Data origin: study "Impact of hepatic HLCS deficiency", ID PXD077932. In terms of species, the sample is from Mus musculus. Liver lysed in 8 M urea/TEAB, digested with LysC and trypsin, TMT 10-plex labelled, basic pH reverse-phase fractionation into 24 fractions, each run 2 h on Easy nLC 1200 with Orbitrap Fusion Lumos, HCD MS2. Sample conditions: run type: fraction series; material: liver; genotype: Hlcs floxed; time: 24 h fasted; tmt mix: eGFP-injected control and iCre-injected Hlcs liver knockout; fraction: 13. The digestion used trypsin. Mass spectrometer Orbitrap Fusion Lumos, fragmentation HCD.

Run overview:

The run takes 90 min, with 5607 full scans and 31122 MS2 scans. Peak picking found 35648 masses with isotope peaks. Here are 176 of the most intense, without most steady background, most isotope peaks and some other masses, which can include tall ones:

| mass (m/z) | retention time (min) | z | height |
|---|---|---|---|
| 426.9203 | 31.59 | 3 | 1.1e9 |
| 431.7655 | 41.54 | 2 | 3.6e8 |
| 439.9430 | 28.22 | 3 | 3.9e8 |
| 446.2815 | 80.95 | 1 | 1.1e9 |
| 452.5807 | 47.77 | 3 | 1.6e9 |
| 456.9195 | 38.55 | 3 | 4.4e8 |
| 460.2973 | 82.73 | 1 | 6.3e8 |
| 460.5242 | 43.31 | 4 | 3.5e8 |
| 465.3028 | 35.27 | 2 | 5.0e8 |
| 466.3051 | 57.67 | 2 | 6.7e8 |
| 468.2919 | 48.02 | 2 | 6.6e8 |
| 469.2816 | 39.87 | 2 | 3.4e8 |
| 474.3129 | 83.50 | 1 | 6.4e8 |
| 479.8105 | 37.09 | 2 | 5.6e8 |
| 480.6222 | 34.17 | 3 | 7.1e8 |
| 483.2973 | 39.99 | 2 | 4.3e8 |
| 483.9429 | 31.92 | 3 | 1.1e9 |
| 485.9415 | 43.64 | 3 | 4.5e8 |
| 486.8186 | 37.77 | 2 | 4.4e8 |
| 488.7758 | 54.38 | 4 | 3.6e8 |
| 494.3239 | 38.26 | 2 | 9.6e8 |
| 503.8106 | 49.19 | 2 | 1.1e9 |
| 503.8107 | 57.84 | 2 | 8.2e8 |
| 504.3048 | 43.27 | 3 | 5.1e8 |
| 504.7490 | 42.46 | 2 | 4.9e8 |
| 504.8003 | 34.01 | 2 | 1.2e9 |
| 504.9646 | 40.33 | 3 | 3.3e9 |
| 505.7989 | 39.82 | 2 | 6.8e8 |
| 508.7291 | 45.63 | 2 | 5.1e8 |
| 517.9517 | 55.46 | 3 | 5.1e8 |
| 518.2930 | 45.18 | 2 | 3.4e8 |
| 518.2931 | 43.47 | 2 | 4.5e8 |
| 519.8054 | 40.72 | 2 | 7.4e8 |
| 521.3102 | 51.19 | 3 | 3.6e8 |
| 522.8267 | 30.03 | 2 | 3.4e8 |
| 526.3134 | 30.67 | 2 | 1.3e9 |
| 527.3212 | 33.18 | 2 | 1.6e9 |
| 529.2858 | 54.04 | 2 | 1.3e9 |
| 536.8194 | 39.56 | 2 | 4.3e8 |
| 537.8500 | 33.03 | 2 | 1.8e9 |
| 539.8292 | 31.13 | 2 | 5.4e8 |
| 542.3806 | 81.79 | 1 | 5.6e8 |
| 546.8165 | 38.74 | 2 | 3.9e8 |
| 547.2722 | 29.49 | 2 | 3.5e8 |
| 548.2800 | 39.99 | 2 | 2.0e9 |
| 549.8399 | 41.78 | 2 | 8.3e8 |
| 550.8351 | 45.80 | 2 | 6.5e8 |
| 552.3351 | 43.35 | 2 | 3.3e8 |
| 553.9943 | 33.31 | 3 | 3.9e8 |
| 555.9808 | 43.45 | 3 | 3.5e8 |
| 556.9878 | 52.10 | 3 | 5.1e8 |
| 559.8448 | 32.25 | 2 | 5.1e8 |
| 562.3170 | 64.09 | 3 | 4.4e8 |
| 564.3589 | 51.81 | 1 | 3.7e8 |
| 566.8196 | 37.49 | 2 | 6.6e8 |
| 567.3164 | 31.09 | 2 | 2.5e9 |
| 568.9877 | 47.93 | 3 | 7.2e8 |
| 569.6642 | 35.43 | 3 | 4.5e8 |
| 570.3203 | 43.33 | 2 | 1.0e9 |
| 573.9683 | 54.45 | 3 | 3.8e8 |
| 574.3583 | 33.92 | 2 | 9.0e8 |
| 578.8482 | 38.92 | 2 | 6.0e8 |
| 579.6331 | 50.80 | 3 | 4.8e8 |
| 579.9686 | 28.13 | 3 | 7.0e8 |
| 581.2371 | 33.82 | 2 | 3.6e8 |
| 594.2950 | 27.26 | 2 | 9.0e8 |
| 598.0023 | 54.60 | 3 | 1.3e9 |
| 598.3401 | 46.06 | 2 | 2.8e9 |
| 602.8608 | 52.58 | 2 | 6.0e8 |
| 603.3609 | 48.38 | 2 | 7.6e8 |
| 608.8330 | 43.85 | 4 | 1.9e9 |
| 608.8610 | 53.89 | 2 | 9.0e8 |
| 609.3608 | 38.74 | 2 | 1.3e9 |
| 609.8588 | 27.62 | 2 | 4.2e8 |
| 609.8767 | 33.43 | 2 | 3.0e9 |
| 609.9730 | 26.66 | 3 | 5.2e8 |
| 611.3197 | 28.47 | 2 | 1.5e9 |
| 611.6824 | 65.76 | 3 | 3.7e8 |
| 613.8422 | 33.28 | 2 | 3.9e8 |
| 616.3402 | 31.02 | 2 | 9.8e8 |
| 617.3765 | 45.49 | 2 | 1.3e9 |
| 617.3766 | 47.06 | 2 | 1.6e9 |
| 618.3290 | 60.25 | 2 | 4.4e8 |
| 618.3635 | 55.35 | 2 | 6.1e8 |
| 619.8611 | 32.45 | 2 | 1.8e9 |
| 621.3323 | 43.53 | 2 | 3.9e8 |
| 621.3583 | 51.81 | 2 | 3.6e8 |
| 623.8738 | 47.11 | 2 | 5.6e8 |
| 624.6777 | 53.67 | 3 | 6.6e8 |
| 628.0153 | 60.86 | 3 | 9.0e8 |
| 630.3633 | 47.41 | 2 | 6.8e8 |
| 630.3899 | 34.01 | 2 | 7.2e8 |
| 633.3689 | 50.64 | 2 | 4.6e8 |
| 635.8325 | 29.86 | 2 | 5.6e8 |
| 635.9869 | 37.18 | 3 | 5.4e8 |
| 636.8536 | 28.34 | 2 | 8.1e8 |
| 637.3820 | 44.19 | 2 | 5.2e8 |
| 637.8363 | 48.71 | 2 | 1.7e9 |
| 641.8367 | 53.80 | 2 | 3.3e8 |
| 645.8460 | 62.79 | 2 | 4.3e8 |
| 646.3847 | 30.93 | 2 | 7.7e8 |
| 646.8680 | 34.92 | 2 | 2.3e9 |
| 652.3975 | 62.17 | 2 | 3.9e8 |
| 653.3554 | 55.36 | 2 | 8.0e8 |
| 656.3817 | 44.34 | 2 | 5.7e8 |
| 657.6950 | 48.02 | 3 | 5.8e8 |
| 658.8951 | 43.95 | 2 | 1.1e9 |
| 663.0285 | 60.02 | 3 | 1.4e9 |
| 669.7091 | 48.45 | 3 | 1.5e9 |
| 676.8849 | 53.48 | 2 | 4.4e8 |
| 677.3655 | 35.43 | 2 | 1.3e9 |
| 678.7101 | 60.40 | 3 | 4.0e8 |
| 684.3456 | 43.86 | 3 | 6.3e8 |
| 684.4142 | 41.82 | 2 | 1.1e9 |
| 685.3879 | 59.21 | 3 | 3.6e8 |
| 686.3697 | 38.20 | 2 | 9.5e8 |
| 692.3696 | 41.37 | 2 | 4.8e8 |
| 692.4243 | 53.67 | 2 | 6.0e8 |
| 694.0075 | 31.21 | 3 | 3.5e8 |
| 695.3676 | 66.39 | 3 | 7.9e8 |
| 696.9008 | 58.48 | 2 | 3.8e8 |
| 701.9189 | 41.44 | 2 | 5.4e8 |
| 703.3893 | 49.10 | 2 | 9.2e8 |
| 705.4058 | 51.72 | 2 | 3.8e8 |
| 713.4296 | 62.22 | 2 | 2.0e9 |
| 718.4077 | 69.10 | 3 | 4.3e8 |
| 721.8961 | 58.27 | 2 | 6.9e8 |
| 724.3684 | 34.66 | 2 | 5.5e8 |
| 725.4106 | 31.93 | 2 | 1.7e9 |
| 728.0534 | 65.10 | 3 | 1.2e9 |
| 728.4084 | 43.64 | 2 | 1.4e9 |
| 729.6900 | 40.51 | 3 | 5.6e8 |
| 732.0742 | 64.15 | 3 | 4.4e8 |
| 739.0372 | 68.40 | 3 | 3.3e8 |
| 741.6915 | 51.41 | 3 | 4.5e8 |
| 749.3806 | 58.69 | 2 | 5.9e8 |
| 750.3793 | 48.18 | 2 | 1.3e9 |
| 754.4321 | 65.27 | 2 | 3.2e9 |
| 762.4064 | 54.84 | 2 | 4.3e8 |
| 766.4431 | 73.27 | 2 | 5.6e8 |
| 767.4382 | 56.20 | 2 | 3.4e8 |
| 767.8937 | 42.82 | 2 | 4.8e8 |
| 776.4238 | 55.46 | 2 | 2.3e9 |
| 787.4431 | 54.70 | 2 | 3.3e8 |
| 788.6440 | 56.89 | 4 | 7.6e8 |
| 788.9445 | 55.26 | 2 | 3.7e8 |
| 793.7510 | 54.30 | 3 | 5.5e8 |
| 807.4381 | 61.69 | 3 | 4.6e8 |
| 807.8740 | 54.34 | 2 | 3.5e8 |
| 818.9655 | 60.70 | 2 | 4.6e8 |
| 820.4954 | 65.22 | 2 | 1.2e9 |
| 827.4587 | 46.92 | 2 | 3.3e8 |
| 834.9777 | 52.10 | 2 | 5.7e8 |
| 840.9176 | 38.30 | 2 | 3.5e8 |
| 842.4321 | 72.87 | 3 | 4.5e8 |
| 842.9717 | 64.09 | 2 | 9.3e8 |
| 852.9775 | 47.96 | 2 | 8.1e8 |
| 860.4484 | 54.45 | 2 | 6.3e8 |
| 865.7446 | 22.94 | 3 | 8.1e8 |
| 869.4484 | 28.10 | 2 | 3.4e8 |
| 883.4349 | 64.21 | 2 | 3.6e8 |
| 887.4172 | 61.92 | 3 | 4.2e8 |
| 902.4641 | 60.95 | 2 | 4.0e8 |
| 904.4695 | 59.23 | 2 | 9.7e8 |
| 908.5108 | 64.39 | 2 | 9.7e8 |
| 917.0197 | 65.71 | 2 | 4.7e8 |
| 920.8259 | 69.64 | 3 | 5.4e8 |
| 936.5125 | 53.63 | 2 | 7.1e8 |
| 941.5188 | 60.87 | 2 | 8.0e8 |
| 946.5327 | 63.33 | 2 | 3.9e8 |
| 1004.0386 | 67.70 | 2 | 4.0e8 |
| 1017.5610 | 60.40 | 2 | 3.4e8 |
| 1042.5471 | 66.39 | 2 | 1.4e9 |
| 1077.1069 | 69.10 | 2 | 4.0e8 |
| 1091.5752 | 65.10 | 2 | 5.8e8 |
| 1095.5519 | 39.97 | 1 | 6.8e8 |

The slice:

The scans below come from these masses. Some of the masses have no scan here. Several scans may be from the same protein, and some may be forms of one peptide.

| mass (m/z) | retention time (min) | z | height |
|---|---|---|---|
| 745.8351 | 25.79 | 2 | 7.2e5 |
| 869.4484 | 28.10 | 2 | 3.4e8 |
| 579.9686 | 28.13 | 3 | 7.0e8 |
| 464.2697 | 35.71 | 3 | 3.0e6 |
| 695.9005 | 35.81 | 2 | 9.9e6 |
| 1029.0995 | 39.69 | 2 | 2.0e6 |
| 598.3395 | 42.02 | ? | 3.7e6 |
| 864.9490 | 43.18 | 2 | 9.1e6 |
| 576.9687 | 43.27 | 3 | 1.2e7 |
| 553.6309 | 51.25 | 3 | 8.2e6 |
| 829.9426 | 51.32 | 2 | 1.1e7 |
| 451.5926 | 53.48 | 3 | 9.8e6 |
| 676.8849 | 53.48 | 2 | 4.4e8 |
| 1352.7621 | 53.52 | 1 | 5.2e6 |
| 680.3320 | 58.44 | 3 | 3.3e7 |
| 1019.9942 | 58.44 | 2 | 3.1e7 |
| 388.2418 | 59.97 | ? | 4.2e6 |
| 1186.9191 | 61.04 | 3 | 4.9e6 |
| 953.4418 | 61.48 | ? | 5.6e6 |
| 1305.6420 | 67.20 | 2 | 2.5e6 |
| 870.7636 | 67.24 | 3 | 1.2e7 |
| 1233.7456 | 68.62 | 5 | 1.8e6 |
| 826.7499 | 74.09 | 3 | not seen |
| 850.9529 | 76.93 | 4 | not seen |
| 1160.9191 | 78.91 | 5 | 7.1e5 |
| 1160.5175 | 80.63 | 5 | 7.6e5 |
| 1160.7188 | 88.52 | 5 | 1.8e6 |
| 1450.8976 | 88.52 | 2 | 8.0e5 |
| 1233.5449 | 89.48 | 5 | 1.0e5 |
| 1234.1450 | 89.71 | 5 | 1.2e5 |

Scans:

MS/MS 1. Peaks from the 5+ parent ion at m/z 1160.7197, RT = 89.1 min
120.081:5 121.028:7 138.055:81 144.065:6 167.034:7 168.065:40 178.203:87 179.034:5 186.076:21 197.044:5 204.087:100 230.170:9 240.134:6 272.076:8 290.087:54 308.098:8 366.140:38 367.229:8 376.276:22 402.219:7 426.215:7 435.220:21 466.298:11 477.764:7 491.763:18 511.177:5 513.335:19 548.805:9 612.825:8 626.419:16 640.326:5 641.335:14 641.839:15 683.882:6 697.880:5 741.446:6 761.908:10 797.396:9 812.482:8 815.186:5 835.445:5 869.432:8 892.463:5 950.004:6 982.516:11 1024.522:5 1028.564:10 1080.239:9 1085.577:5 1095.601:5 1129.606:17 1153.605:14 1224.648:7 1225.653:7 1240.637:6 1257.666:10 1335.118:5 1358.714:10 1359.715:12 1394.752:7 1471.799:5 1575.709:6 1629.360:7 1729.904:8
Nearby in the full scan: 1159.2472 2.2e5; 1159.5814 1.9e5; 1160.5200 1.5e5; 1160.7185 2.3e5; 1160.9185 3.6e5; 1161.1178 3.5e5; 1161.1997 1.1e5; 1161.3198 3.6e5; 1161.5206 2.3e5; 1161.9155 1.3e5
Top hit: no confident match

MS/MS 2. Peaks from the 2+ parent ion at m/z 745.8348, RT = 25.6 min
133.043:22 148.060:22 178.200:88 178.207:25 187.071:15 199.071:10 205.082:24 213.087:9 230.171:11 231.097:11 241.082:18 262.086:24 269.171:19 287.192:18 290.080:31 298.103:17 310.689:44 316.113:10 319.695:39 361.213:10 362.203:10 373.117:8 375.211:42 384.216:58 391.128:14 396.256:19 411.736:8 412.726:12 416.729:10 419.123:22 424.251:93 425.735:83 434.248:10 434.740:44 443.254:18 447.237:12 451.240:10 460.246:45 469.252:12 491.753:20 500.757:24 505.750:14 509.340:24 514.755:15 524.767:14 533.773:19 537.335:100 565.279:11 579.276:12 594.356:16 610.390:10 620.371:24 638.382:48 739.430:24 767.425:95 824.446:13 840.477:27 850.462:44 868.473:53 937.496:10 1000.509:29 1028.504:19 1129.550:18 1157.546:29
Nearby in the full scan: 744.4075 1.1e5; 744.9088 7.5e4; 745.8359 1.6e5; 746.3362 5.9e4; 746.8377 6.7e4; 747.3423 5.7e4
Top hit: (+229.16)-GHLTETC(+57.02)EEGE
Estimated confidence: almost certain
Other candidates: none close
Source protein: Testis development-related protein (Tdrp, Q8C5P7)
Fragment ions: 148.060 y1; 205.082 y2; 287.192 b1; 424.251 b2; 537.335 b3; 638.382 b4; 767.425 b5; 384.216 b5^2; 868.473 b6; 434.740 b6^2; 1028.504 b7; 514.755 b7^2; 1157.546 b8; 579.276 b8^2; 187.071 y2-H2O; 316.113 y3-H2O; 620.371 b4-H2O; 375.211 b5-H2O^2; 850.462 b6-H2O; 425.735 b6-H2O^2; 505.750 b7-H2O^2; 396.256 a2; 509.340 a3; 610.390 a4; 739.430 a5; 840.477 a6; 1000.509 a7; 1129.550 a8; 213.087 internal TE-H2O; 231.097 internal TE; 262.086 internal TC(+57.02); 290.080 internal C(+57.02)E; 373.117 internal ETC(+57.02)-H2O; 391.128 internal ETC(+57.02); 419.123 internal C(+57.02)EE; 133.043 Imm-C(cam); 230.171 whole tag

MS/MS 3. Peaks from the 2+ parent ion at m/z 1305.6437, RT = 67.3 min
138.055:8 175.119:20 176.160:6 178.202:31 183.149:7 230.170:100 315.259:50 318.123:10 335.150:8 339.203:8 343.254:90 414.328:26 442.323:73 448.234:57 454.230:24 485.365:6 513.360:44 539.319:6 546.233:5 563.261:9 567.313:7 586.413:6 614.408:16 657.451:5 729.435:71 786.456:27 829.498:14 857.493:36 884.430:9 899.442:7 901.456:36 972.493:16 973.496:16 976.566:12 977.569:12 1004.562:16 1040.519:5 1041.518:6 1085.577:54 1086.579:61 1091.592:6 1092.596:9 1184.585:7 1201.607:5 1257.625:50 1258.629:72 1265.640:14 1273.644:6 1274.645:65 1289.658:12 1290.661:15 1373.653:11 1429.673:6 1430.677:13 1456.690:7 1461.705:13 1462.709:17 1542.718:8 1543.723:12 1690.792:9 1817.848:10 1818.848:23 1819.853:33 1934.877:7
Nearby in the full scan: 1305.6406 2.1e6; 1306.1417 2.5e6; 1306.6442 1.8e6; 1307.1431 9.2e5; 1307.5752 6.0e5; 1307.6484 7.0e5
Top hit: (+229.16)-LVATDGAFSM(+15.99)DGDIAPLQDIC(+57.02)R
Estimated confidence: almost certain
Other candidates: none close
Source protein: 2-amino-3-ketobutyrate coenzyme A ligase, mitochondrial (Gcat, O88986)
Fragment ions: 175.119 y1; 335.150 y2; 448.234 y3; 563.261 y4; 901.456 y7; 972.493 y8; 1085.577 y9; 1257.625 y11; 343.254 b1; 442.323 b2; 513.360 b3; 614.408 b4; 729.435 b5; 786.456 b6; 857.493 b7; 1004.562 b8; 1091.592 b9; 318.123 y2-NH3; 546.233 y4-NH3; 884.430 y7-NH3; 1542.718 y14-CH4SO; 1817.848 y17-CH4SO; 1289.658 b11-CH4SO; 1461.705 b13-CH4SO; 315.259 a1; 414.328 a2; 485.365 a3; 586.413 a4; 829.498 a7; 976.566 a8; 1273.644 prec-CH4SO^2; 339.203 internal PLQ; 454.230 internal PLQD; 567.313 internal PLQDI; 230.170 whole tag; 973.496 y8 13C; 977.569 a8 13C; 1086.579 y9 13C; 1258.629 y11 13C; 1290.661 b11-CH4SO 13C; 1462.709 b13-CH4SO 13C; 1543.723 y14-CH4SO 13C

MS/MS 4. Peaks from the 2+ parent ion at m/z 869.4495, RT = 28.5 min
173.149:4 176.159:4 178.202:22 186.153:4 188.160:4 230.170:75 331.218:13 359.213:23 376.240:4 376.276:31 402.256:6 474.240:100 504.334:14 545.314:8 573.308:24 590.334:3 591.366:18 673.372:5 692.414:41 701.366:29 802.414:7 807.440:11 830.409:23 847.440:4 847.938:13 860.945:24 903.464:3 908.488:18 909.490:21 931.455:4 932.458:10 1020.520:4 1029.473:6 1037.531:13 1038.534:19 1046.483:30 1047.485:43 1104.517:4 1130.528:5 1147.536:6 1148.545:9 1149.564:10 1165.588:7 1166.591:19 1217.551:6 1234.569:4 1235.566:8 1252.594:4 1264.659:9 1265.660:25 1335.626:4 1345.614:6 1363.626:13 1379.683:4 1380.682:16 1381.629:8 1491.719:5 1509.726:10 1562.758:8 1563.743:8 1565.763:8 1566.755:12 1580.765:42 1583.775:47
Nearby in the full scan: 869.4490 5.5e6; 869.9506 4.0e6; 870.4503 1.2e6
Top hit: (+229.16)-EDVQETDTSQK(+229.16)
Estimated confidence: almost certain
Other candidates: none close
Source protein: Alpha-1-antitrypsin 1-1 (Serpina1a, P07758) (or a close relative)
Fragment ions: 376.276 y1; 504.334 y2; 591.366 y3; 692.414 y4; 807.440 y5; 908.488 y6; 1037.531 y7; 1165.588 y8; 1264.659 y9; 1379.683 y10; 359.213 b1; 474.240 b2; 573.308 b3; 701.366 b4; 830.409 b5; 931.455 b6; 1046.483 b7; 1147.536 b8; 1234.569 b9; 331.218 a1; 545.314 a3; 673.372 a4; 802.414 a5; 903.464 a6; 230.170 whole tag; 909.490 y6 13C

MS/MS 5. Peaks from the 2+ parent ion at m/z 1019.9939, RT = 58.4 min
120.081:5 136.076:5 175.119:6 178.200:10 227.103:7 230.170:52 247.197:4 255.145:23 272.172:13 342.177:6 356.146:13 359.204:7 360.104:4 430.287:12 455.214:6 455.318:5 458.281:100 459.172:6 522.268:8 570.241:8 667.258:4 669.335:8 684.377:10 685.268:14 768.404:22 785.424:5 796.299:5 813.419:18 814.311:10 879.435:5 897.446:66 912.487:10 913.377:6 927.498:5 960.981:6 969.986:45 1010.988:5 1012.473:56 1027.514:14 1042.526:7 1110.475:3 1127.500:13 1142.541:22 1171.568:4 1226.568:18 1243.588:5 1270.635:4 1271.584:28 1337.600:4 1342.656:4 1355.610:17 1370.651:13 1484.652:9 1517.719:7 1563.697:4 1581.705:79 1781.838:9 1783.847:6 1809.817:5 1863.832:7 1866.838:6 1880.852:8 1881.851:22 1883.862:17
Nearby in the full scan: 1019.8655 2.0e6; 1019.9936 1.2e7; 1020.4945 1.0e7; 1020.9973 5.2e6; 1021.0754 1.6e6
Top hit: (+229.16)-K(+100.02)PEEVDDEVFYSPR
Estimated confidence: highly likely
Other candidates: none close
Source protein: Ornithine transcarbamylase, mitochondrial (Otc, P11725)
Fragment ions: 175.119 y1; 272.172 y2; 359.204 y3; 522.268 y4; 669.335 y5; 768.404 y6; 897.446 y7; 1012.473 y8; 1127.500 y9; 1226.568 y10; 1355.610 y11; 1484.652 y12; 1581.705 y13; 458.281 b1; 684.377 b3; 813.419 b4; 912.487 b5; 1027.514 b6; 1142.541 b7; 1271.584 b8; 1370.651 b9; 1517.719 b10; 255.145 y2-NH3; 342.177 y3-NH3; 879.435 y7-H2O; 1110.475 y9-NH3; 1337.600 y11-H2O; 1563.697 y13-H2O; 430.287 a1; 785.424 a4; 1243.588 a8; 1342.656 a9; 1010.988 prec-H2O^2; 227.103 internal PE; 356.146 internal PEE; 360.104 internal DDE; 455.214 internal PEEV; 459.172 internal EVDD; 570.241 internal PEEVD; 685.268 internal PEEVDD; 120.081 Imm-F; 136.076 Imm-Y; 230.170 whole tag

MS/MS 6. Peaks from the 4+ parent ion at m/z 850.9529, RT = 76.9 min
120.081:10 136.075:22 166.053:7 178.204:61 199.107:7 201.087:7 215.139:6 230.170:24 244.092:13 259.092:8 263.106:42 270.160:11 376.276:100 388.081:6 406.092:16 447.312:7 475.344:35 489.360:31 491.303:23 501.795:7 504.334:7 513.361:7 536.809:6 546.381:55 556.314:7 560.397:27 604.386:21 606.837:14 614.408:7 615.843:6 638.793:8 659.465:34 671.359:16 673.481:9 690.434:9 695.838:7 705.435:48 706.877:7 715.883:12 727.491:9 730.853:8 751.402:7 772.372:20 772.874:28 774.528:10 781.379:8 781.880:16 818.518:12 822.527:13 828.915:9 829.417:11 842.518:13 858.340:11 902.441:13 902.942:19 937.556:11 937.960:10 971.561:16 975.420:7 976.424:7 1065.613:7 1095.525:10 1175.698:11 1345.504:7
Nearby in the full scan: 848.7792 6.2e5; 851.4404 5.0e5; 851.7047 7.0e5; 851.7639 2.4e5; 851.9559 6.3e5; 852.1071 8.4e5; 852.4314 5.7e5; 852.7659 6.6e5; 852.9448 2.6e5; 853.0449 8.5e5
Top hit: (+229.16)-AVLTIDETGTEAAAVTVLQ(+0.98)M(+15.99)VPMSMPPILR
Estimated confidence: about even
Other candidates: (+229.16)-AVLTIDETGTEAAAVTVLQMVPMSM(+15.99)PPILR picked at isotope +1 (less likely); (+229.16)-AVLTIDETGTEAAAVTVLQMVPM(+15.99)SMPPILR picked at isotope +1 (less likely); (+229.16)-AVLTIDETGTEAAAVTVLQM(+15.99)VPMSMPPILR picked at isotope +1 (less likely)
Source protein: Alpha-1-antitrypsin 1-1 (Serpina1a, P07758), if the peptide is right
Fragment ions, taking the likeliest candidate: 513.361 b3; 614.408 b4; 727.491 b5; 842.518 b6; 971.561 b7; 230.170 whole tag

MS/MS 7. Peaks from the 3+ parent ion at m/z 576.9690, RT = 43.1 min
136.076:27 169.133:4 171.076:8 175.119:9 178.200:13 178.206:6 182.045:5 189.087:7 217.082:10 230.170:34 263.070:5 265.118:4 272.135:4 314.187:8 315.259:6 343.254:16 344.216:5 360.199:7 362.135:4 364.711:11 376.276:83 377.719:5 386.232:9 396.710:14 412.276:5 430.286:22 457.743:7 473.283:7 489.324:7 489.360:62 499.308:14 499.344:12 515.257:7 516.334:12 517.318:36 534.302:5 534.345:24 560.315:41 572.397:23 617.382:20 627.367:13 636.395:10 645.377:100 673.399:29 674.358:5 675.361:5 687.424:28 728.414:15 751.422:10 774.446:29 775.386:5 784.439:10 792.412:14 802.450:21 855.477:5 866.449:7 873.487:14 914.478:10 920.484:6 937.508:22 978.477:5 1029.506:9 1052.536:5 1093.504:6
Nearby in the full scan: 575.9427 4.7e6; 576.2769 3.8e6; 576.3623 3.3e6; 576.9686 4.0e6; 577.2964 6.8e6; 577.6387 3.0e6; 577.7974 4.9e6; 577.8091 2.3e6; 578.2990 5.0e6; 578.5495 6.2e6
Top hit: (+229.16)-LSSQM(+15.99)ADDM(+15.99)LK(+229.16)
Estimated confidence: almost certain
Other candidates: none close
Source protein: 2-amino-3-ketobutyrate coenzyme A ligase, mitochondrial (Gcat, O88986)
Fragment ions: 376.276 y1; 489.360 y2; 636.395 y3; 751.422 y4; 866.449 y5; 343.254 b1; 430.286 b2; 517.318 b3; 645.377 b4; 792.412 b5; 978.477 b7; 1093.504 b8; 572.397 y3-CH4SO; 687.424 y4-CH4SO; 802.450 y5-CH4SO; 873.487 y6-CH4SO; 412.276 b2-H2O; 499.308 b3-H2O; 627.367 b4-H2O; 728.414 b5-CH4SO; 775.386 b5-NH3; 914.478 b7-CH4SO; 1029.506 b8-CH4SO; 315.259 a1; 489.324 a3; 617.382 a4; 263.070 internal DM(+15.99); 230.170 whole tag

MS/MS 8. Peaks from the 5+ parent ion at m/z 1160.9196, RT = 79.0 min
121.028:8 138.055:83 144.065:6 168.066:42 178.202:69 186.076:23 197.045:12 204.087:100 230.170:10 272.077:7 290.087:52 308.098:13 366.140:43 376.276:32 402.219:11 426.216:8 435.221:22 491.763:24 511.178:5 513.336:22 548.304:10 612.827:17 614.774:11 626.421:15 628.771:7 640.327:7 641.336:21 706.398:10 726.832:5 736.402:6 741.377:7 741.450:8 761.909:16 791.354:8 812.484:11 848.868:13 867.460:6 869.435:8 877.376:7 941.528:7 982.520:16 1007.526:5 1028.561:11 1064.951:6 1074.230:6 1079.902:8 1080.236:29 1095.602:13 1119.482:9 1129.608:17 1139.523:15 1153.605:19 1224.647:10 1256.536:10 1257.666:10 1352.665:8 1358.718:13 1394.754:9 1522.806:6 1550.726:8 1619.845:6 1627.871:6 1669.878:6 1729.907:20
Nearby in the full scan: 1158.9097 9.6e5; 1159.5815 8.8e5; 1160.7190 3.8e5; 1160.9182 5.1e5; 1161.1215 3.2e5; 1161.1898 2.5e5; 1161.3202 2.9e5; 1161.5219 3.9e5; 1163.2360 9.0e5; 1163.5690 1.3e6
Top hit: no reliable match

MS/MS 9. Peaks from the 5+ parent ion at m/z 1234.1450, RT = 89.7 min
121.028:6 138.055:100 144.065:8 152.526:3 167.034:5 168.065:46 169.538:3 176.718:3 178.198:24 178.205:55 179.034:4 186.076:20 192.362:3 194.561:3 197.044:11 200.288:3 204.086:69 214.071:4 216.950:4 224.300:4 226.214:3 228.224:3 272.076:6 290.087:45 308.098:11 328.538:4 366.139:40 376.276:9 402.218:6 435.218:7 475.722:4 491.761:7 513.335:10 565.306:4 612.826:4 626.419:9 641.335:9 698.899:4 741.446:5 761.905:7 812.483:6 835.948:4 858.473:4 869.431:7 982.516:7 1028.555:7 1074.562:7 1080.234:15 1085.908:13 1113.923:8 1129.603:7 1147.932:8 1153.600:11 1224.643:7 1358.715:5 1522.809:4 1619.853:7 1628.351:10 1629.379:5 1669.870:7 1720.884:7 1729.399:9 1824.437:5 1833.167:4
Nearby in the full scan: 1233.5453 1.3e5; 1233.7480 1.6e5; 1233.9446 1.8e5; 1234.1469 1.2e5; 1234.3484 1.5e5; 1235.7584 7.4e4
Top hit: (+229.16)-GDTHTQILEGLQFN(+2926.00)LTQTAEADIHK(+229.16) picked at isotope +2
Estimated confidence: highly likely
Other candidates: none close
Source protein: a variant or close relative of Alpha-1-antitrypsin 1-1 (Serpina1a, P07758)
Fragment ions: 376.276 y1; 513.335 y2; 626.419 y3; 741.446 y4; 812.483 y5; 402.218 b2; 869.431 b6; 435.218 b6^2; 982.516 b7; 491.761 b7^2; 1224.643 b9; 612.826 b9^2; 641.335 b10^2; 1522.809 b12; 761.905 b12^2; 1669.870 b13; 138.055 oxonium HexNAc fragment; 144.065 oxonium HexNAc fragment; 168.065 oxonium HexNAc-2H2O; 186.076 oxonium HexNAc-H2O; 204.086 oxonium HexNAc; 290.087 oxonium NeuGc-H2O; 308.098 oxonium NeuGc; 366.139 oxonium HexHexNAc; 1080.234 Y0^3; 1147.932 Y1^3; 1619.853 Y0^2

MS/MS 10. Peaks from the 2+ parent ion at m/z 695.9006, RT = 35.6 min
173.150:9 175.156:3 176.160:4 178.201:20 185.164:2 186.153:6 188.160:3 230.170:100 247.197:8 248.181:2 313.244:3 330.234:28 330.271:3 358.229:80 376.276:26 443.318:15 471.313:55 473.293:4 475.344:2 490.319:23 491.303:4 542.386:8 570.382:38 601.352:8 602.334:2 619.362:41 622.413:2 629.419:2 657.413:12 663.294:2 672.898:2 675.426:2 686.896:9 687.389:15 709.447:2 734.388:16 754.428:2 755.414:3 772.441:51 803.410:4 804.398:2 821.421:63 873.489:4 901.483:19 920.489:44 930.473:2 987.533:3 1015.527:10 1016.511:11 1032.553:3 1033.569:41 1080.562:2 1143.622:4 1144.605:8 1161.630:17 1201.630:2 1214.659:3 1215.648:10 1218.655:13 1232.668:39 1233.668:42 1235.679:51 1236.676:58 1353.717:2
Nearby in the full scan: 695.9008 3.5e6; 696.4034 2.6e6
Top hit: (+229.16)-QLVSDENK(+229.16)
Estimated confidence: almost certain
Other candidates: none close
Source protein: Large ribosomal subunit protein uL3m (Mrpl3, Q99N95)
Fragment ions: 376.276 y1; 490.319 y2; 619.362 y3; 734.388 y4; 821.421 y5; 920.489 y6; 1033.569 y7; 358.229 b1; 471.313 b2; 570.382 b3; 657.413 b4; 772.441 b5; 901.483 b6; 1015.527 b7; 473.293 y2-NH3; 601.352 y3-H2O; 602.334 y3-NH3; 803.410 y5-H2O; 804.398 y5-NH3; 754.428 b5-H2O; 755.414 b5-NH3; 330.234 a1; 443.318 a2; 542.386 a3; 629.419 a4; 873.489 a6; 987.533 a7; 686.896 prec-H2O^2; 687.389 prec-NH3^2; 230.170 whole tag

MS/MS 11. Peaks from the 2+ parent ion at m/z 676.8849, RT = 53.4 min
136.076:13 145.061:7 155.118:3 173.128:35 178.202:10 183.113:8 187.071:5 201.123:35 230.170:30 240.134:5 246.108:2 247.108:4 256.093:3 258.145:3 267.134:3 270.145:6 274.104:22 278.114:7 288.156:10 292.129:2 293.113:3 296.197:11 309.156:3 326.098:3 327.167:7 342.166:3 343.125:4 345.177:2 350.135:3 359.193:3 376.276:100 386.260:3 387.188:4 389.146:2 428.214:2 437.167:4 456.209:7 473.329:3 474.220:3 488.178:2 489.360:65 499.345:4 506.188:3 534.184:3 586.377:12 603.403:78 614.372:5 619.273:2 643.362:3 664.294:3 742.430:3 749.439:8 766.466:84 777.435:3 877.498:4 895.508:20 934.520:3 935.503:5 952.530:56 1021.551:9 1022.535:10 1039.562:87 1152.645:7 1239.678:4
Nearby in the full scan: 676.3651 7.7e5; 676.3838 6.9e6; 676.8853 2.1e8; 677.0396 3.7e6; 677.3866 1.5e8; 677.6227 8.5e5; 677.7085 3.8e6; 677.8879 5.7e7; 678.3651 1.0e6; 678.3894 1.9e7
Top hit: LSISGEYNLK(+229.16)
Estimated confidence: almost certain
Other candidates: none close
Source protein: Alpha-1-antitrypsin 1-1 (Serpina1a, P07758) (or a close relative)
Fragment ions: 376.276 y1; 489.360 y2; 603.403 y3; 766.466 y4; 895.508 y5; 952.530 y6; 1039.562 y7; 1152.645 y8; 1239.678 y9; 201.123 b2; 586.377 y3-NH3; 749.439 y4-NH3; 877.498 y5-H2O; 934.520 y6-H2O; 935.503 y6-NH3; 1021.551 y7-H2O; 1022.535 y7-NH3; 183.113 b2-H2O; 296.197 b3-H2O; 173.128 a2; 145.061 internal SG; 187.071 internal GE; 240.134 internal ISG-H2O; 256.093 internal SGE-H2O; 258.145 internal ISG; 270.145 internal SIS-H2O; 274.104 internal SGE; 278.114 internal YN; 288.156 internal SIS; 293.113 internal EY; 345.177 internal SISG; 350.135 internal GEY; 387.188 internal ISGE; 437.167 internal SGEY; 136.076 Imm-Y; 230.170 whole tag

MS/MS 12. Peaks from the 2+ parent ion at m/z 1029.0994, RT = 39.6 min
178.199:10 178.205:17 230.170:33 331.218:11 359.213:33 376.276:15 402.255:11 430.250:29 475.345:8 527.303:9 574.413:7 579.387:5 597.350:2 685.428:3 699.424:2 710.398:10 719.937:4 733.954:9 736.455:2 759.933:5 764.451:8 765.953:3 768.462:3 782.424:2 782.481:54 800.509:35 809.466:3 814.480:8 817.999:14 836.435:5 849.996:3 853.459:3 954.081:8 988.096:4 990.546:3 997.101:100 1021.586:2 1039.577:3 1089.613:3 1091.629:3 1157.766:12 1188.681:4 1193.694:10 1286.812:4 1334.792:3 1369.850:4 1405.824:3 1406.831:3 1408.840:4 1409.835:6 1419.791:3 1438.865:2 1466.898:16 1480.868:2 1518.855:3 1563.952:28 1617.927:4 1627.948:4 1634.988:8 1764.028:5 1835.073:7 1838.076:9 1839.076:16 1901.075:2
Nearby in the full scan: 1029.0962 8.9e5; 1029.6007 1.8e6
Top hit: (+229.16)-EAPPM(+15.99)EK(+229.16)PEVVK(+229.16)
Estimated confidence: almost certain
Other candidates: none close
Source protein: Small ribosomal subunit protein uS19 (Rps15, P62843)
Fragment ions: 376.276 y1; 475.345 y2; 574.413 y3; 800.509 y5; 1157.766 y6; 579.387 y6^2; 1286.812 y7; 765.953 y9^2; 1627.948 y10; 814.480 y10^2; 849.996 y11^2; 359.213 b1; 430.250 b2; 527.303 b3; 1369.850 y8-CH4SO; 1466.898 y9-CH4SO; 733.954 y9-CH4SO^2; 1563.952 y10-CH4SO; 782.481 y10-CH4SO^2; 1634.988 y11-CH4SO; 817.999 y11-CH4SO^2; 836.435 b6-CH4SO; 1193.694 b7-CH4SO; 1419.791 b9-CH4SO; 1518.855 b10-CH4SO; 1617.927 b11-CH4SO; 331.218 a1; 402.255 a2; 997.101 prec-CH4SO^2; 230.170 whole tag

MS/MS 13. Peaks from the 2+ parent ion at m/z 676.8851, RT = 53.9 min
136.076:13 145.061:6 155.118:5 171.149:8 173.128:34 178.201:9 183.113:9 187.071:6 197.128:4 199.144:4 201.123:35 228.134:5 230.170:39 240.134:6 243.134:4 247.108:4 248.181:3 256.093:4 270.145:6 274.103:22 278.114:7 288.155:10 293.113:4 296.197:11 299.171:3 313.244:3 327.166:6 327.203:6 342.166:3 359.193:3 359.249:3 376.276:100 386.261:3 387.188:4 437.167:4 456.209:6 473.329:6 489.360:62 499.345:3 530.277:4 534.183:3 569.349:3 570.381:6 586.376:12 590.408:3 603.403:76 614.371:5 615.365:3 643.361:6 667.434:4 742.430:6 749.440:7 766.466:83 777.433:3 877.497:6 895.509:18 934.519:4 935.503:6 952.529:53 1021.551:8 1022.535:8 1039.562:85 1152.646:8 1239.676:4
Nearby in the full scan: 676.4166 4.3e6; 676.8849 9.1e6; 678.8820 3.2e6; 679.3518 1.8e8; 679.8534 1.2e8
The same precursor as scan 11 and at about the same time. Recurring here: scan 11's y2, y3, y4, y5, y6, y7, y8 and y9.
Top hit: LSISGEYNLK(+229.16)
Estimated confidence: almost certain
Other candidates: none close
Source protein: Alpha-1-antitrypsin 1-1 (Serpina1a, P07758) (or a close relative)
Fragment ions: 376.276 y1; 489.360 y2; 603.403 y3; 766.466 y4; 895.509 y5; 952.529 y6; 1039.562 y7; 1152.646 y8; 1239.676 y9; 201.123 b2; 359.249 y1-NH3; 586.376 y3-NH3; 749.440 y4-NH3; 877.497 y5-H2O; 934.519 y6-H2O; 935.503 y6-NH3; 1021.551 y7-H2O; 1022.535 y7-NH3; 183.113 b2-H2O; 296.197 b3-H2O; 173.128 a2; 145.061 internal SG; 187.071 internal GE; 228.134 internal NL; 256.093 internal SGE-H2O; 270.145 internal SIS-H2O; 274.103 internal SGE; 278.114 internal YN; 288.155 internal SIS; 293.113 internal EY; 387.188 internal ISGE; 437.167 internal SGEY; 136.076 Imm-Y; 230.170 whole tag

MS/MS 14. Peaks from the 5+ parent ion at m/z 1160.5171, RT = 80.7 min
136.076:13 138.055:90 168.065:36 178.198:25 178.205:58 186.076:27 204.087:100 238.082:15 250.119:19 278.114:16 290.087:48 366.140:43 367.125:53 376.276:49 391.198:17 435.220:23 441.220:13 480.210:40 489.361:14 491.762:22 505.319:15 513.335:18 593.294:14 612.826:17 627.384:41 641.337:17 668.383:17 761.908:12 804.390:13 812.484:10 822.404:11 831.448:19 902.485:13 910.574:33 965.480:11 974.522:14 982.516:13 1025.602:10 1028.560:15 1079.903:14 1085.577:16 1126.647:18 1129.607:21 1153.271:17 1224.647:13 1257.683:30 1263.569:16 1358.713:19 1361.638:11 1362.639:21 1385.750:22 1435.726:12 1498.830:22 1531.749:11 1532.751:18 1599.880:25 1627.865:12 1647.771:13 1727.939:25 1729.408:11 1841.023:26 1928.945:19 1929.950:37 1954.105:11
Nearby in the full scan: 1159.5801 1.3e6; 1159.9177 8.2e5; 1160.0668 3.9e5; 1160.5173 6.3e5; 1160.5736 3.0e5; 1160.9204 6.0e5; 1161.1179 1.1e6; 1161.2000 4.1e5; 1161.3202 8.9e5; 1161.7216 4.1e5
Top hit: (+229.16)-GDTHTQILEGLQFN(+2543.85)LTQTSEADIHK(+229.16)
Estimated confidence: highly likely
Other candidates: none close
Source protein: Alpha-1-antitrypsin 1-1 (Serpina1a, P07758) (or a close relative)
Fragment ions: 376.276 y1; 513.335 y2; 812.484 y5; 1028.560 y7; 1129.607 y8; 1358.713 y10; 435.220 b6^2; 982.516 b7; 491.762 b7^2; 1224.647 b9; 612.826 b9^2; 641.337 b10^2; 761.908 b12^2; 138.055 oxonium HexNAc fragment; 168.065 oxonium HexNAc-2H2O; 186.076 oxonium HexNAc-H2O; 204.087 oxonium HexNAc; 290.087 oxonium NeuGc-H2O; 366.140 oxonium HexHexNAc; 1085.577 Y0^3; 1153.271 Y1^3; 1627.865 Y0^2; 1729.408 Y1^2

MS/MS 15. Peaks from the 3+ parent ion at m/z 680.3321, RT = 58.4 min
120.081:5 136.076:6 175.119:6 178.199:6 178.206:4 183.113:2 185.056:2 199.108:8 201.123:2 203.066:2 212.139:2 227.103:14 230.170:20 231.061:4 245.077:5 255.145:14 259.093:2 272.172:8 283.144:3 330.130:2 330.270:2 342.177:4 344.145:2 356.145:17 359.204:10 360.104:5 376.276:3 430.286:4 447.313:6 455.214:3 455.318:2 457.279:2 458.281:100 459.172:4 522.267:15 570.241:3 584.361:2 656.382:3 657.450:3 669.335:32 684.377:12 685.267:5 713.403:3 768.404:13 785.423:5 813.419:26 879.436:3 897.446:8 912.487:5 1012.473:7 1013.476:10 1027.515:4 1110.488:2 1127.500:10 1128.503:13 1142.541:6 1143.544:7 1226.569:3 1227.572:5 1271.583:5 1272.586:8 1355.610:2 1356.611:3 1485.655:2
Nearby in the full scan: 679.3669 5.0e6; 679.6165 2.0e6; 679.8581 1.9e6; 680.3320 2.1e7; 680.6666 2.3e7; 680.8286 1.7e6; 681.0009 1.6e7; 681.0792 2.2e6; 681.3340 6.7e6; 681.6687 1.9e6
Same neutral mass as scan 5, in a different charge state and at about the same time. Shared peaks include scan 5's y4, y5, y6, y7, y8, y9, y10 and y11.
Top hit: (+229.16)-K(+100.02)PEEVDDEVFYSPR
Estimated confidence: highly likely
Other candidates: none close
Source protein: Ornithine transcarbamylase, mitochondrial (Otc, P11725)
Fragment ions: 175.119 y1; 272.172 y2; 359.204 y3; 522.267 y4; 669.335 y5; 768.404 y6; 897.446 y7; 1012.473 y8; 1127.500 y9; 1226.569 y10; 1355.610 y11; 458.281 b1; 684.377 b3; 813.419 b4; 912.487 b5; 1027.515 b6; 1142.541 b7; 1271.583 b8; 255.145 y2-NH3; 342.177 y3-NH3; 879.436 y7-H2O; 430.286 a1; 656.382 a3; 785.423 a4; 199.108 internal PE-CO; 203.066 internal DD-CO; 227.103 internal PE; 231.061 internal DD; 245.077 internal DE; 259.093 internal EE; 330.130 internal VDD; 344.145 internal EVD; 356.145 internal PEE; 360.104 internal DDE; 455.214 internal PEEV; 459.172 internal EVDD; 570.241 internal PEEVD; 685.267 internal PEEVDD; 120.081 Imm-F; 136.076 Imm-Y; 230.170 whole tag; 1128.503 y9 13C; 1143.544 b7 13C

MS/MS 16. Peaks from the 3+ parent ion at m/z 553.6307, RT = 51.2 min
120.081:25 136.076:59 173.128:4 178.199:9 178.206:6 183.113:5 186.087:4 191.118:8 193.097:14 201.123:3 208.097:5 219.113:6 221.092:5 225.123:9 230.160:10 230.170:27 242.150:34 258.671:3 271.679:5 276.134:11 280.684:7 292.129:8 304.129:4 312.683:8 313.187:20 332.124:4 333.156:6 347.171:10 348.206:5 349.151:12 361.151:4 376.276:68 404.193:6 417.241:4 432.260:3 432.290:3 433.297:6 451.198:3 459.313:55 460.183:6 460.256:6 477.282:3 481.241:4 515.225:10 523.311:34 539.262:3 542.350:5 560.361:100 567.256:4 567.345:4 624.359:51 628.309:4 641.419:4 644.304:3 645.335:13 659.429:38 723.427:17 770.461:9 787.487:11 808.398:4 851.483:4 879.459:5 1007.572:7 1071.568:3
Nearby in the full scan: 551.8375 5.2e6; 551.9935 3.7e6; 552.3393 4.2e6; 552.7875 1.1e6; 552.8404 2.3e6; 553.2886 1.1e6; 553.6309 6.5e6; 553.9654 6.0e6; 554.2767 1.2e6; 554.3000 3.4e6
Top hit: LQAFQGYQVTM(+15.99)K(+229.16)
Estimated confidence: almost certain
Other candidates: none close
Source protein: Ornithine transcarbamylase, mitochondrial (Otc, P11725)
Fragment ions: 376.276 y1; 523.311 y2; 624.359 y3; 312.683 y3^2; 723.427 y4; 851.483 y5; 1071.568 y7; 242.150 b2; 313.187 b3; 460.256 b4; 645.335 b6; 808.398 b7; 459.313 y2-CH4SO; 560.361 y3-CH4SO; 280.684 y3-CH4SO^2; 659.429 y4-CH4SO; 787.487 y5-CH4SO; 417.241 y5-H2O^2; 1007.572 y7-CH4SO; 225.123 b2-NH3; 628.309 b6-NH3; 432.260 a4; 173.128 internal VT-CO; 183.113 internal VT-H2O; 186.087 internal QG; 191.118 internal AF-CO; 193.097 internal GY-CO; 201.123 internal VT; 219.113 internal AF; 221.092 internal GY; 276.134 internal FQ; 292.129 internal YQ; 333.156 internal FQG; 347.171 internal QAF; 349.151 internal QGY; 404.193 internal AFQG; 120.081 Imm-F; 136.076 Imm-Y; 230.170 whole tag

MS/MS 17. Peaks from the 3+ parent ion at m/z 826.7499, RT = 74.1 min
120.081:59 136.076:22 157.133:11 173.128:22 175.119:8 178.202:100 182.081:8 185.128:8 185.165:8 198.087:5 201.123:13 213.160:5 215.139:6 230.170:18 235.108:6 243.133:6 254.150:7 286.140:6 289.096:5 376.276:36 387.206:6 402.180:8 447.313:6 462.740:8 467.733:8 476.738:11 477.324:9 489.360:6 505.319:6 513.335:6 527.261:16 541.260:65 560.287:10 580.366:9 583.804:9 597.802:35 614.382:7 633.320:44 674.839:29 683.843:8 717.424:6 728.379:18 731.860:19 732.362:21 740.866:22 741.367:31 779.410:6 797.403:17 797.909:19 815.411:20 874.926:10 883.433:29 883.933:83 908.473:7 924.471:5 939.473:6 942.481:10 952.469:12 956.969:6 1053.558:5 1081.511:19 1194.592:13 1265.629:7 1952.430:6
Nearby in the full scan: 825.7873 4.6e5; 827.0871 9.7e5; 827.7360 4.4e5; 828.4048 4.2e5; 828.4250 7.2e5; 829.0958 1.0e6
Top hit: (+229.16)-DQSPASHEIATNLGDFAISLY
Estimated confidence: almost certain
Other candidates: none close
Source protein: Alpha-1-antitrypsin 1-1 (Serpina1a, P07758) (or a close relative)
Fragment ions: 182.081 y1; 560.287 b3; 728.379 b5; 815.411 b6; 952.469 b7; 476.738 b7^2; 1081.511 b8; 541.260 b8^2; 1194.592 b9; 597.802 b9^2; 1265.629 b10; 633.320 b10^2; 683.843 b11^2; 740.866 b12^2; 797.403 b13^2; 883.433 b15^2; 956.969 b16^2; 467.733 b7-H2O^2; 674.839 b11-H2O^2; 731.860 b12-H2O^2; 874.926 b15-NH3^2; 924.471 a7; 157.133 internal IA-CO; 173.128 internal IS-CO; 185.128 internal IA; 201.123 internal IS; 215.139 internal EI-CO; 243.133 internal EI; 286.140 internal LGD; 120.081 Imm-F; 136.076 Imm-Y; 230.170 whole tag; 732.362 b12-H2O^2 13C; 741.367 b12^2 13C; 797.909 b13^2 13C

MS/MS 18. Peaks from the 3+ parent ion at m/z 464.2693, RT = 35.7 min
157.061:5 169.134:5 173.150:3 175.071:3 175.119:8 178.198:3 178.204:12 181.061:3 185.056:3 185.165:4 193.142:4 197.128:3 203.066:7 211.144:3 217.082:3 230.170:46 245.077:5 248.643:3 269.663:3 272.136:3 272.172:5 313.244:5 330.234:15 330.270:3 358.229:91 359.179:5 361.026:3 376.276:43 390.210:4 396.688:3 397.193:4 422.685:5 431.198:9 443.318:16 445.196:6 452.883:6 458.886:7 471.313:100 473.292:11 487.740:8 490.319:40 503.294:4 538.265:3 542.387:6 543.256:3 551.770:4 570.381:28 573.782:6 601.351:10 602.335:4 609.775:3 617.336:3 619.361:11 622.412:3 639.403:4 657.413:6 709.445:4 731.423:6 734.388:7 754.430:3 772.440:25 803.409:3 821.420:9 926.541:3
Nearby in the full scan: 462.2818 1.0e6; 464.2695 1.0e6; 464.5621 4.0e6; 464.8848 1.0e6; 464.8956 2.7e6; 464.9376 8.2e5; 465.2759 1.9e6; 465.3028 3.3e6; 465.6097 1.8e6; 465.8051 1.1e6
Same neutral mass as scan 10, in a different charge state and at about the same time. Shared peaks include scan 10's b3, b4, b5, y1, y2, y3, y4 and y5.
Top hit: (+229.16)-QLVSDENK(+229.16)
Estimated confidence: almost certain
Other candidates: none close
Source protein: Large ribosomal subunit protein uL3m (Mrpl3, Q99N95)
Fragment ions: 376.276 y1; 490.319 y2; 619.361 y3; 734.388 y4; 821.420 y5; 358.229 b1; 471.313 b2; 570.381 b3; 657.413 b4; 772.440 b5; 473.292 y2-NH3; 601.351 y3-H2O; 602.335 y3-NH3; 803.409 y5-H2O; 639.403 b4-H2O; 754.430 b5-H2O; 330.234 a1; 443.318 a2; 542.387 a3; 175.071 internal SD-CO; 185.056 internal SD-H2O; 203.066 internal SD; 217.082 internal DE-CO; 245.077 internal DE; 230.170 whole tag

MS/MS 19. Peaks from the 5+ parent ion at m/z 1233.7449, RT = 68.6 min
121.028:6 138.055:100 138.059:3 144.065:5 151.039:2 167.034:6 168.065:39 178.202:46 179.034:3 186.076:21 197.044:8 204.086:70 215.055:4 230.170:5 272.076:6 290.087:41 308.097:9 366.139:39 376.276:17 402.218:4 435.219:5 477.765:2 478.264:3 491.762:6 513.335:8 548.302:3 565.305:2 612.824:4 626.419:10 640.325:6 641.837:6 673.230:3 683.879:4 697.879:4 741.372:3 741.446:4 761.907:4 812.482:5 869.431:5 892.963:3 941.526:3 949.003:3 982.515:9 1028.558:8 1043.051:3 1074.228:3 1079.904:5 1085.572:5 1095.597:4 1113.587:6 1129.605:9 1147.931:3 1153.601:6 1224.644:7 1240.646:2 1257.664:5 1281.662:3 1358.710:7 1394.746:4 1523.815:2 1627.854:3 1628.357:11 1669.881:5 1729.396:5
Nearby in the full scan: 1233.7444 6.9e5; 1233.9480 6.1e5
Top hit: (+229.16)-GDTHTQILEGLQFN(+2908.98)LTQTSEADIHK(+229.16) picked at isotope +1
Estimated confidence: highly likely
Other candidates: none close
Source protein: Alpha-1-antitrypsin 1-1 (Serpina1a, P07758) (or a close relative)
Fragment ions: 376.276 y1; 513.335 y2; 626.419 y3; 741.446 y4; 812.482 y5; 941.526 y6; 1028.558 y7; 1129.605 y8; 565.305 y8^2; 1257.664 y9; 1358.710 y10; 402.218 b2; 640.325 b4; 741.372 b5; 869.431 b6; 435.219 b6^2; 982.515 b7; 491.762 b7^2; 1095.597 b8; 548.302 b8^2; 1224.644 b9; 612.824 b9^2; 1281.662 b10; 1394.746 b11; 697.879 b11^2; 761.907 b12^2; 1669.881 b13; 949.003 b15^2; 1240.646 y9-NH3; 138.055 oxonium HexNAc fragment; 144.065 oxonium HexNAc fragment; 168.065 oxonium HexNAc-2H2O; 186.076 oxonium HexNAc-H2O; 204.086 oxonium HexNAc; 290.087 oxonium NeuGc-H2O; 308.097 oxonium NeuGc; 366.139 oxonium HexHexNAc; 1085.572 Y0^3; 1627.854 Y0^2; 1729.396 Y1^2; 230.170 whole tag; 1628.357 Y0^2 13C

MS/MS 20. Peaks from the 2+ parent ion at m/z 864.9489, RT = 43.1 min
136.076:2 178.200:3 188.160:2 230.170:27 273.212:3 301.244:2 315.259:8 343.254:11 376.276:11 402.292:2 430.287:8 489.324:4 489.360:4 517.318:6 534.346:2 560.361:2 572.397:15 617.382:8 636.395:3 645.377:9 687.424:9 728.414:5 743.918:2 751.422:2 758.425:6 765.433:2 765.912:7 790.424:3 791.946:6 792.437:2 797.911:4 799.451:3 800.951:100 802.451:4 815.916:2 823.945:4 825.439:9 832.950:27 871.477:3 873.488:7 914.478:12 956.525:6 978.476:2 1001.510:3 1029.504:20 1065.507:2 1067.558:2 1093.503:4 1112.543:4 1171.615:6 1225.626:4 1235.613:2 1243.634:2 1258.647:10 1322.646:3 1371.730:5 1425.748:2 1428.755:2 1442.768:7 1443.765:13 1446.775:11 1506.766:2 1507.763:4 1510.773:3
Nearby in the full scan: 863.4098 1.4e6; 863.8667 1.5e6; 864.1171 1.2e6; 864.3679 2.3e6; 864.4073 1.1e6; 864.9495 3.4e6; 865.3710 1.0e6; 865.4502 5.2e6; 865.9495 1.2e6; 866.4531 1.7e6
The same neutral mass as scan 7, in a different charge state and at about the same time. The peaks in common include scan 7's b3, b4, b7, b8, y1, y2, y3 and y4.
Top hit: (+229.16)-LSSQM(+15.99)ADDM(+15.99)LK(+229.16)
Estimated confidence: almost certain
Other candidates: none close
Source protein: 2-amino-3-ketobutyrate coenzyme A ligase, mitochondrial (Gcat, O88986)
Fragment ions: 376.276 y1; 489.360 y2; 636.395 y3; 751.422 y4; 343.254 b1; 430.287 b2; 517.318 b3; 645.377 b4; 978.476 b7; 1093.503 b8; 572.397 y3-CH4SO; 687.424 y4-CH4SO; 802.451 y5-CH4SO; 873.488 y6-CH4SO; 1235.613 y9-CH4SO; 1322.646 y10-CH4SO; 728.414 b5-CH4SO; 799.451 b6-CH4SO; 914.478 b7-CH4SO; 1029.504 b8-CH4SO; 315.259 a1; 402.292 a2; 489.324 a3; 617.382 a4; 1065.507 a8; 832.950 prec-CH4SO^2; 230.170 whole tag

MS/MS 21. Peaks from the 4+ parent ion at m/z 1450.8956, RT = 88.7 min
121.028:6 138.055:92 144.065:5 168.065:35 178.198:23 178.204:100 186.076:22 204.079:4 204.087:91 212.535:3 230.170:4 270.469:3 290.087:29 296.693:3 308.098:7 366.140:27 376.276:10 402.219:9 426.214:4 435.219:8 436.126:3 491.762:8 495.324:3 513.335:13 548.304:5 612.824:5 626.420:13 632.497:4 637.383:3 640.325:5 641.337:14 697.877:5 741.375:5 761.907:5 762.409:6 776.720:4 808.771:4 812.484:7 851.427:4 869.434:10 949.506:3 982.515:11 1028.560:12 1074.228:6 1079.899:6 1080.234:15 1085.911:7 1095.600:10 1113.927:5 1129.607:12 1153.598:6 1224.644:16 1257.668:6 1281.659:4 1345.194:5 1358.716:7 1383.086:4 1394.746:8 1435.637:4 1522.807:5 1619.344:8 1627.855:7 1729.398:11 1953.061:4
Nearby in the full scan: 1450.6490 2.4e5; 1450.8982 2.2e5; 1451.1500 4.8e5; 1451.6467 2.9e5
Top hit: (+229.16)-GDTHTQILEGLQFN(+2543.85)LTQTSEADIHK(+229.16) picked at isotope +2
Estimated confidence: highly likely
Other candidates: none close
Source protein: Alpha-1-antitrypsin 1-1 (Serpina1a, P07758) (or a close relative)
Fragment ions: 376.276 y1; 513.335 y2; 626.420 y3; 812.484 y5; 1028.560 y7; 1129.607 y8; 1257.668 y9; 1358.716 y10; 402.219 b2; 640.325 b4; 741.375 b5; 869.434 b6; 435.219 b6^2; 982.515 b7; 491.762 b7^2; 1095.600 b8; 548.304 b8^2; 1224.644 b9; 612.824 b9^2; 1281.659 b10; 641.337 b10^2; 1394.746 b11; 697.877 b11^2; 1522.807 b12; 761.907 b12^2; 495.324 y2-H2O; 851.427 b6-H2O; 426.214 b6-H2O^2; 138.055 oxonium HexNAc fragment; 144.065 oxonium HexNAc fragment; 168.065 oxonium HexNAc-2H2O; 186.076 oxonium HexNAc-H2O; 204.087 oxonium HexNAc; 290.087 oxonium NeuGc-H2O; 308.098 oxonium NeuGc; 366.140 oxonium HexHexNAc; 1627.855 Y0^2; 1729.398 Y1^2; 230.170 whole tag; 762.409 b12^2 13C

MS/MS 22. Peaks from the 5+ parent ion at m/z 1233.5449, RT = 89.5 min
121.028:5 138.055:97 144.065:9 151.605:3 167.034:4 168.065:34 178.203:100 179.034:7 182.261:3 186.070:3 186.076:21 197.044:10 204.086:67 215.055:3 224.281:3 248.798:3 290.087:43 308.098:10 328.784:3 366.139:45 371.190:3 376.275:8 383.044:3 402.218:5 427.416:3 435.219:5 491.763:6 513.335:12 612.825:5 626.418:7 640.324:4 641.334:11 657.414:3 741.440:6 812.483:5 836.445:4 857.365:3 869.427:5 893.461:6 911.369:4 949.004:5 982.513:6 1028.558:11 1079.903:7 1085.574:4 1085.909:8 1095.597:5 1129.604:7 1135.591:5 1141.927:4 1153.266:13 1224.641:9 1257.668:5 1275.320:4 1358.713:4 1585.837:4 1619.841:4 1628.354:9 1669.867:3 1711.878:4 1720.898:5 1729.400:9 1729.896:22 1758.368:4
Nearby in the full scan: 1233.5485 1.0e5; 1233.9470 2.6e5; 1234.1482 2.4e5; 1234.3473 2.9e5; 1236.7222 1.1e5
Top hit: (+229.16)-GDTHTQILEGLQFN(+2908.98)LTQTSEADIHK(+229.16)
Estimated confidence: highly likely
Other candidates: none close
Source protein: Alpha-1-antitrypsin 1-1 (Serpina1a, P07758) (or a close relative)
Fragment ions: 376.275 y1; 513.335 y2; 626.418 y3; 741.440 y4; 812.483 y5; 1028.558 y7; 1129.604 y8; 1257.668 y9; 1358.713 y10; 1585.837 y12; 402.218 b2; 640.324 b4; 371.190 b5^2; 869.427 b6; 435.219 b6^2; 982.513 b7; 491.763 b7^2; 1095.597 b8; 1224.641 b9; 612.825 b9^2; 641.334 b10^2; 1669.867 b13; 949.004 b15^2; 138.055 oxonium HexNAc fragment; 144.065 oxonium HexNAc fragment; 168.065 oxonium HexNAc-2H2O; 186.076 oxonium HexNAc-H2O; 204.086 oxonium HexNAc; 290.087 oxonium NeuGc-H2O; 308.098 oxonium NeuGc; 366.139 oxonium HexHexNAc; 1085.574 Y0^3; 1153.266 Y1^3; 1729.400 Y1^2; 1085.909 Y0^3 13C; 1729.896 Y1^2 13C

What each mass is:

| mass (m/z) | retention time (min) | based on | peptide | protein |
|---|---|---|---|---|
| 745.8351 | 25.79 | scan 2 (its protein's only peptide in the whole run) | (+229.16)-GHLTETC(+57.02)EEGE | Tdrp (rests on one peptide) |
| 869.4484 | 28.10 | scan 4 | (+229.16)-EDVQETDTSQK(+229.16) | Serpina1a (or a close relative) |
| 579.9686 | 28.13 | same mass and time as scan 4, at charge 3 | (+229.16)-EDVQETDTSQK(+229.16) | Serpina1a (or a close relative) |
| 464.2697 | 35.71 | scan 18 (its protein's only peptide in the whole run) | (+229.16)-QLVSDENK(+229.16) | Mrpl3 (rests on one peptide) |
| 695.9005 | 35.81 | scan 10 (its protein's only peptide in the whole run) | (+229.16)-QLVSDENK(+229.16) | Mrpl3 (rests on one peptide) |
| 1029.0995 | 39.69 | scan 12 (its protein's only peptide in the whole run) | (+229.16)-EAPPM(+15.99)EK(+229.16)PEVVK(+229.16) | Rps15 (rests on one peptide) |
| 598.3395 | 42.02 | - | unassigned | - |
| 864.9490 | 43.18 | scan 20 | (+229.16)-LSSQM(+15.99)ADDM(+15.99)LK(+229.16) | Gcat |
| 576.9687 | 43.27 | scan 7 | (+229.16)-LSSQM(+15.99)ADDM(+15.99)LK(+229.16) | Gcat |
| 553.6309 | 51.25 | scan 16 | LQAFQGYQVTM(+15.99)K(+229.16) | Otc |
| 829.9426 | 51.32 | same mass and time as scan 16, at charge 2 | LQAFQGYQVTM(+15.99)K(+229.16) | Otc |
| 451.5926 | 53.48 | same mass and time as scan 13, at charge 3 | LSISGEYNLK(+229.16) | Serpina1a (or a close relative) |
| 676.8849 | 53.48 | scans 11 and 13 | LSISGEYNLK(+229.16) | Serpina1a (or a close relative) |
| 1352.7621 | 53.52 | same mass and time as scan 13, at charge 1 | LSISGEYNLK(+229.16) | Serpina1a (or a close relative) |
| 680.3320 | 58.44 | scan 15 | (+229.16)-K(+100.02)PEEVDDEVFYSPR | Otc |
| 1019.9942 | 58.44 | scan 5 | (+229.16)-K(+100.02)PEEVDDEVFYSPR | Otc |
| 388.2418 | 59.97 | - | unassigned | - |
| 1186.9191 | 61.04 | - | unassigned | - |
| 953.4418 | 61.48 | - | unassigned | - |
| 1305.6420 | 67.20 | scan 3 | (+229.16)-LVATDGAFSM(+15.99)DGDIAPLQDIC(+57.02)R | Gcat |
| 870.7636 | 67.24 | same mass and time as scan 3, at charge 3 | (+229.16)-LVATDGAFSM(+15.99)DGDIAPLQDIC(+57.02)R | Gcat |
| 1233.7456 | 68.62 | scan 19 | (+229.16)-GDTHTQILEGLQFN(+2908.98)LTQTSEADIHK(+229.16) picked at isotope +1 | Serpina1a (or a close relative) |
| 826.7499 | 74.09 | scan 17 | (+229.16)-DQSPASHEIATNLGDFAISLY | Serpina1a (or a close relative) |
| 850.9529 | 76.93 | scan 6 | (+229.16)-AVLTIDETGTEAAAVTVLQ(+0.98)M(+15.99)VPMSMPPILR (only a guess) | Serpina1a, if the peptide is right |
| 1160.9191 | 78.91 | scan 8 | unassigned | - |
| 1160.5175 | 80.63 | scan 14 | (+229.16)-GDTHTQILEGLQFN(+2543.85)LTQTSEADIHK(+229.16) | Serpina1a (or a close relative) |
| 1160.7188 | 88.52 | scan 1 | unassigned | - |
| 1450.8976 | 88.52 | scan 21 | (+229.16)-GDTHTQILEGLQFN(+2543.85)LTQTSEADIHK(+229.16) picked at isotope +2 | Serpina1a (or a close relative) |
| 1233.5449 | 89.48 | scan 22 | (+229.16)-GDTHTQILEGLQFN(+2908.98)LTQTSEADIHK(+229.16) | Serpina1a (or a close relative) |
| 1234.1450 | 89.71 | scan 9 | (+229.16)-GDTHTQILEGLQFN(+2926.00)LTQTAEADIHK(+229.16) picked at isotope +2 | a variant or close relative of Serpina1a |

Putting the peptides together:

- Scans 3, 7 and 20: 2 peptides of 2-amino-3-ketobutyrate coenzyme A ligase, mitochondrial (Gcat, O88986). These scans cover residues 195-216 and 355-365 of its 416 residues.
- Scans 4, 9, 11, 13, 14, 17, 19, 21 and 22: 5 peptides of Alpha-1-antitrypsin 1-1 (Serpina1a, P07758) or of its close relatives. Scan 6 may belong here too.
- Scans 5, 15 and 16: 2 peptides of Ornithine transcarbamylase, mitochondrial (Otc, P11725). These scans cover residues 278-289 and 307-320 of its 354 residues.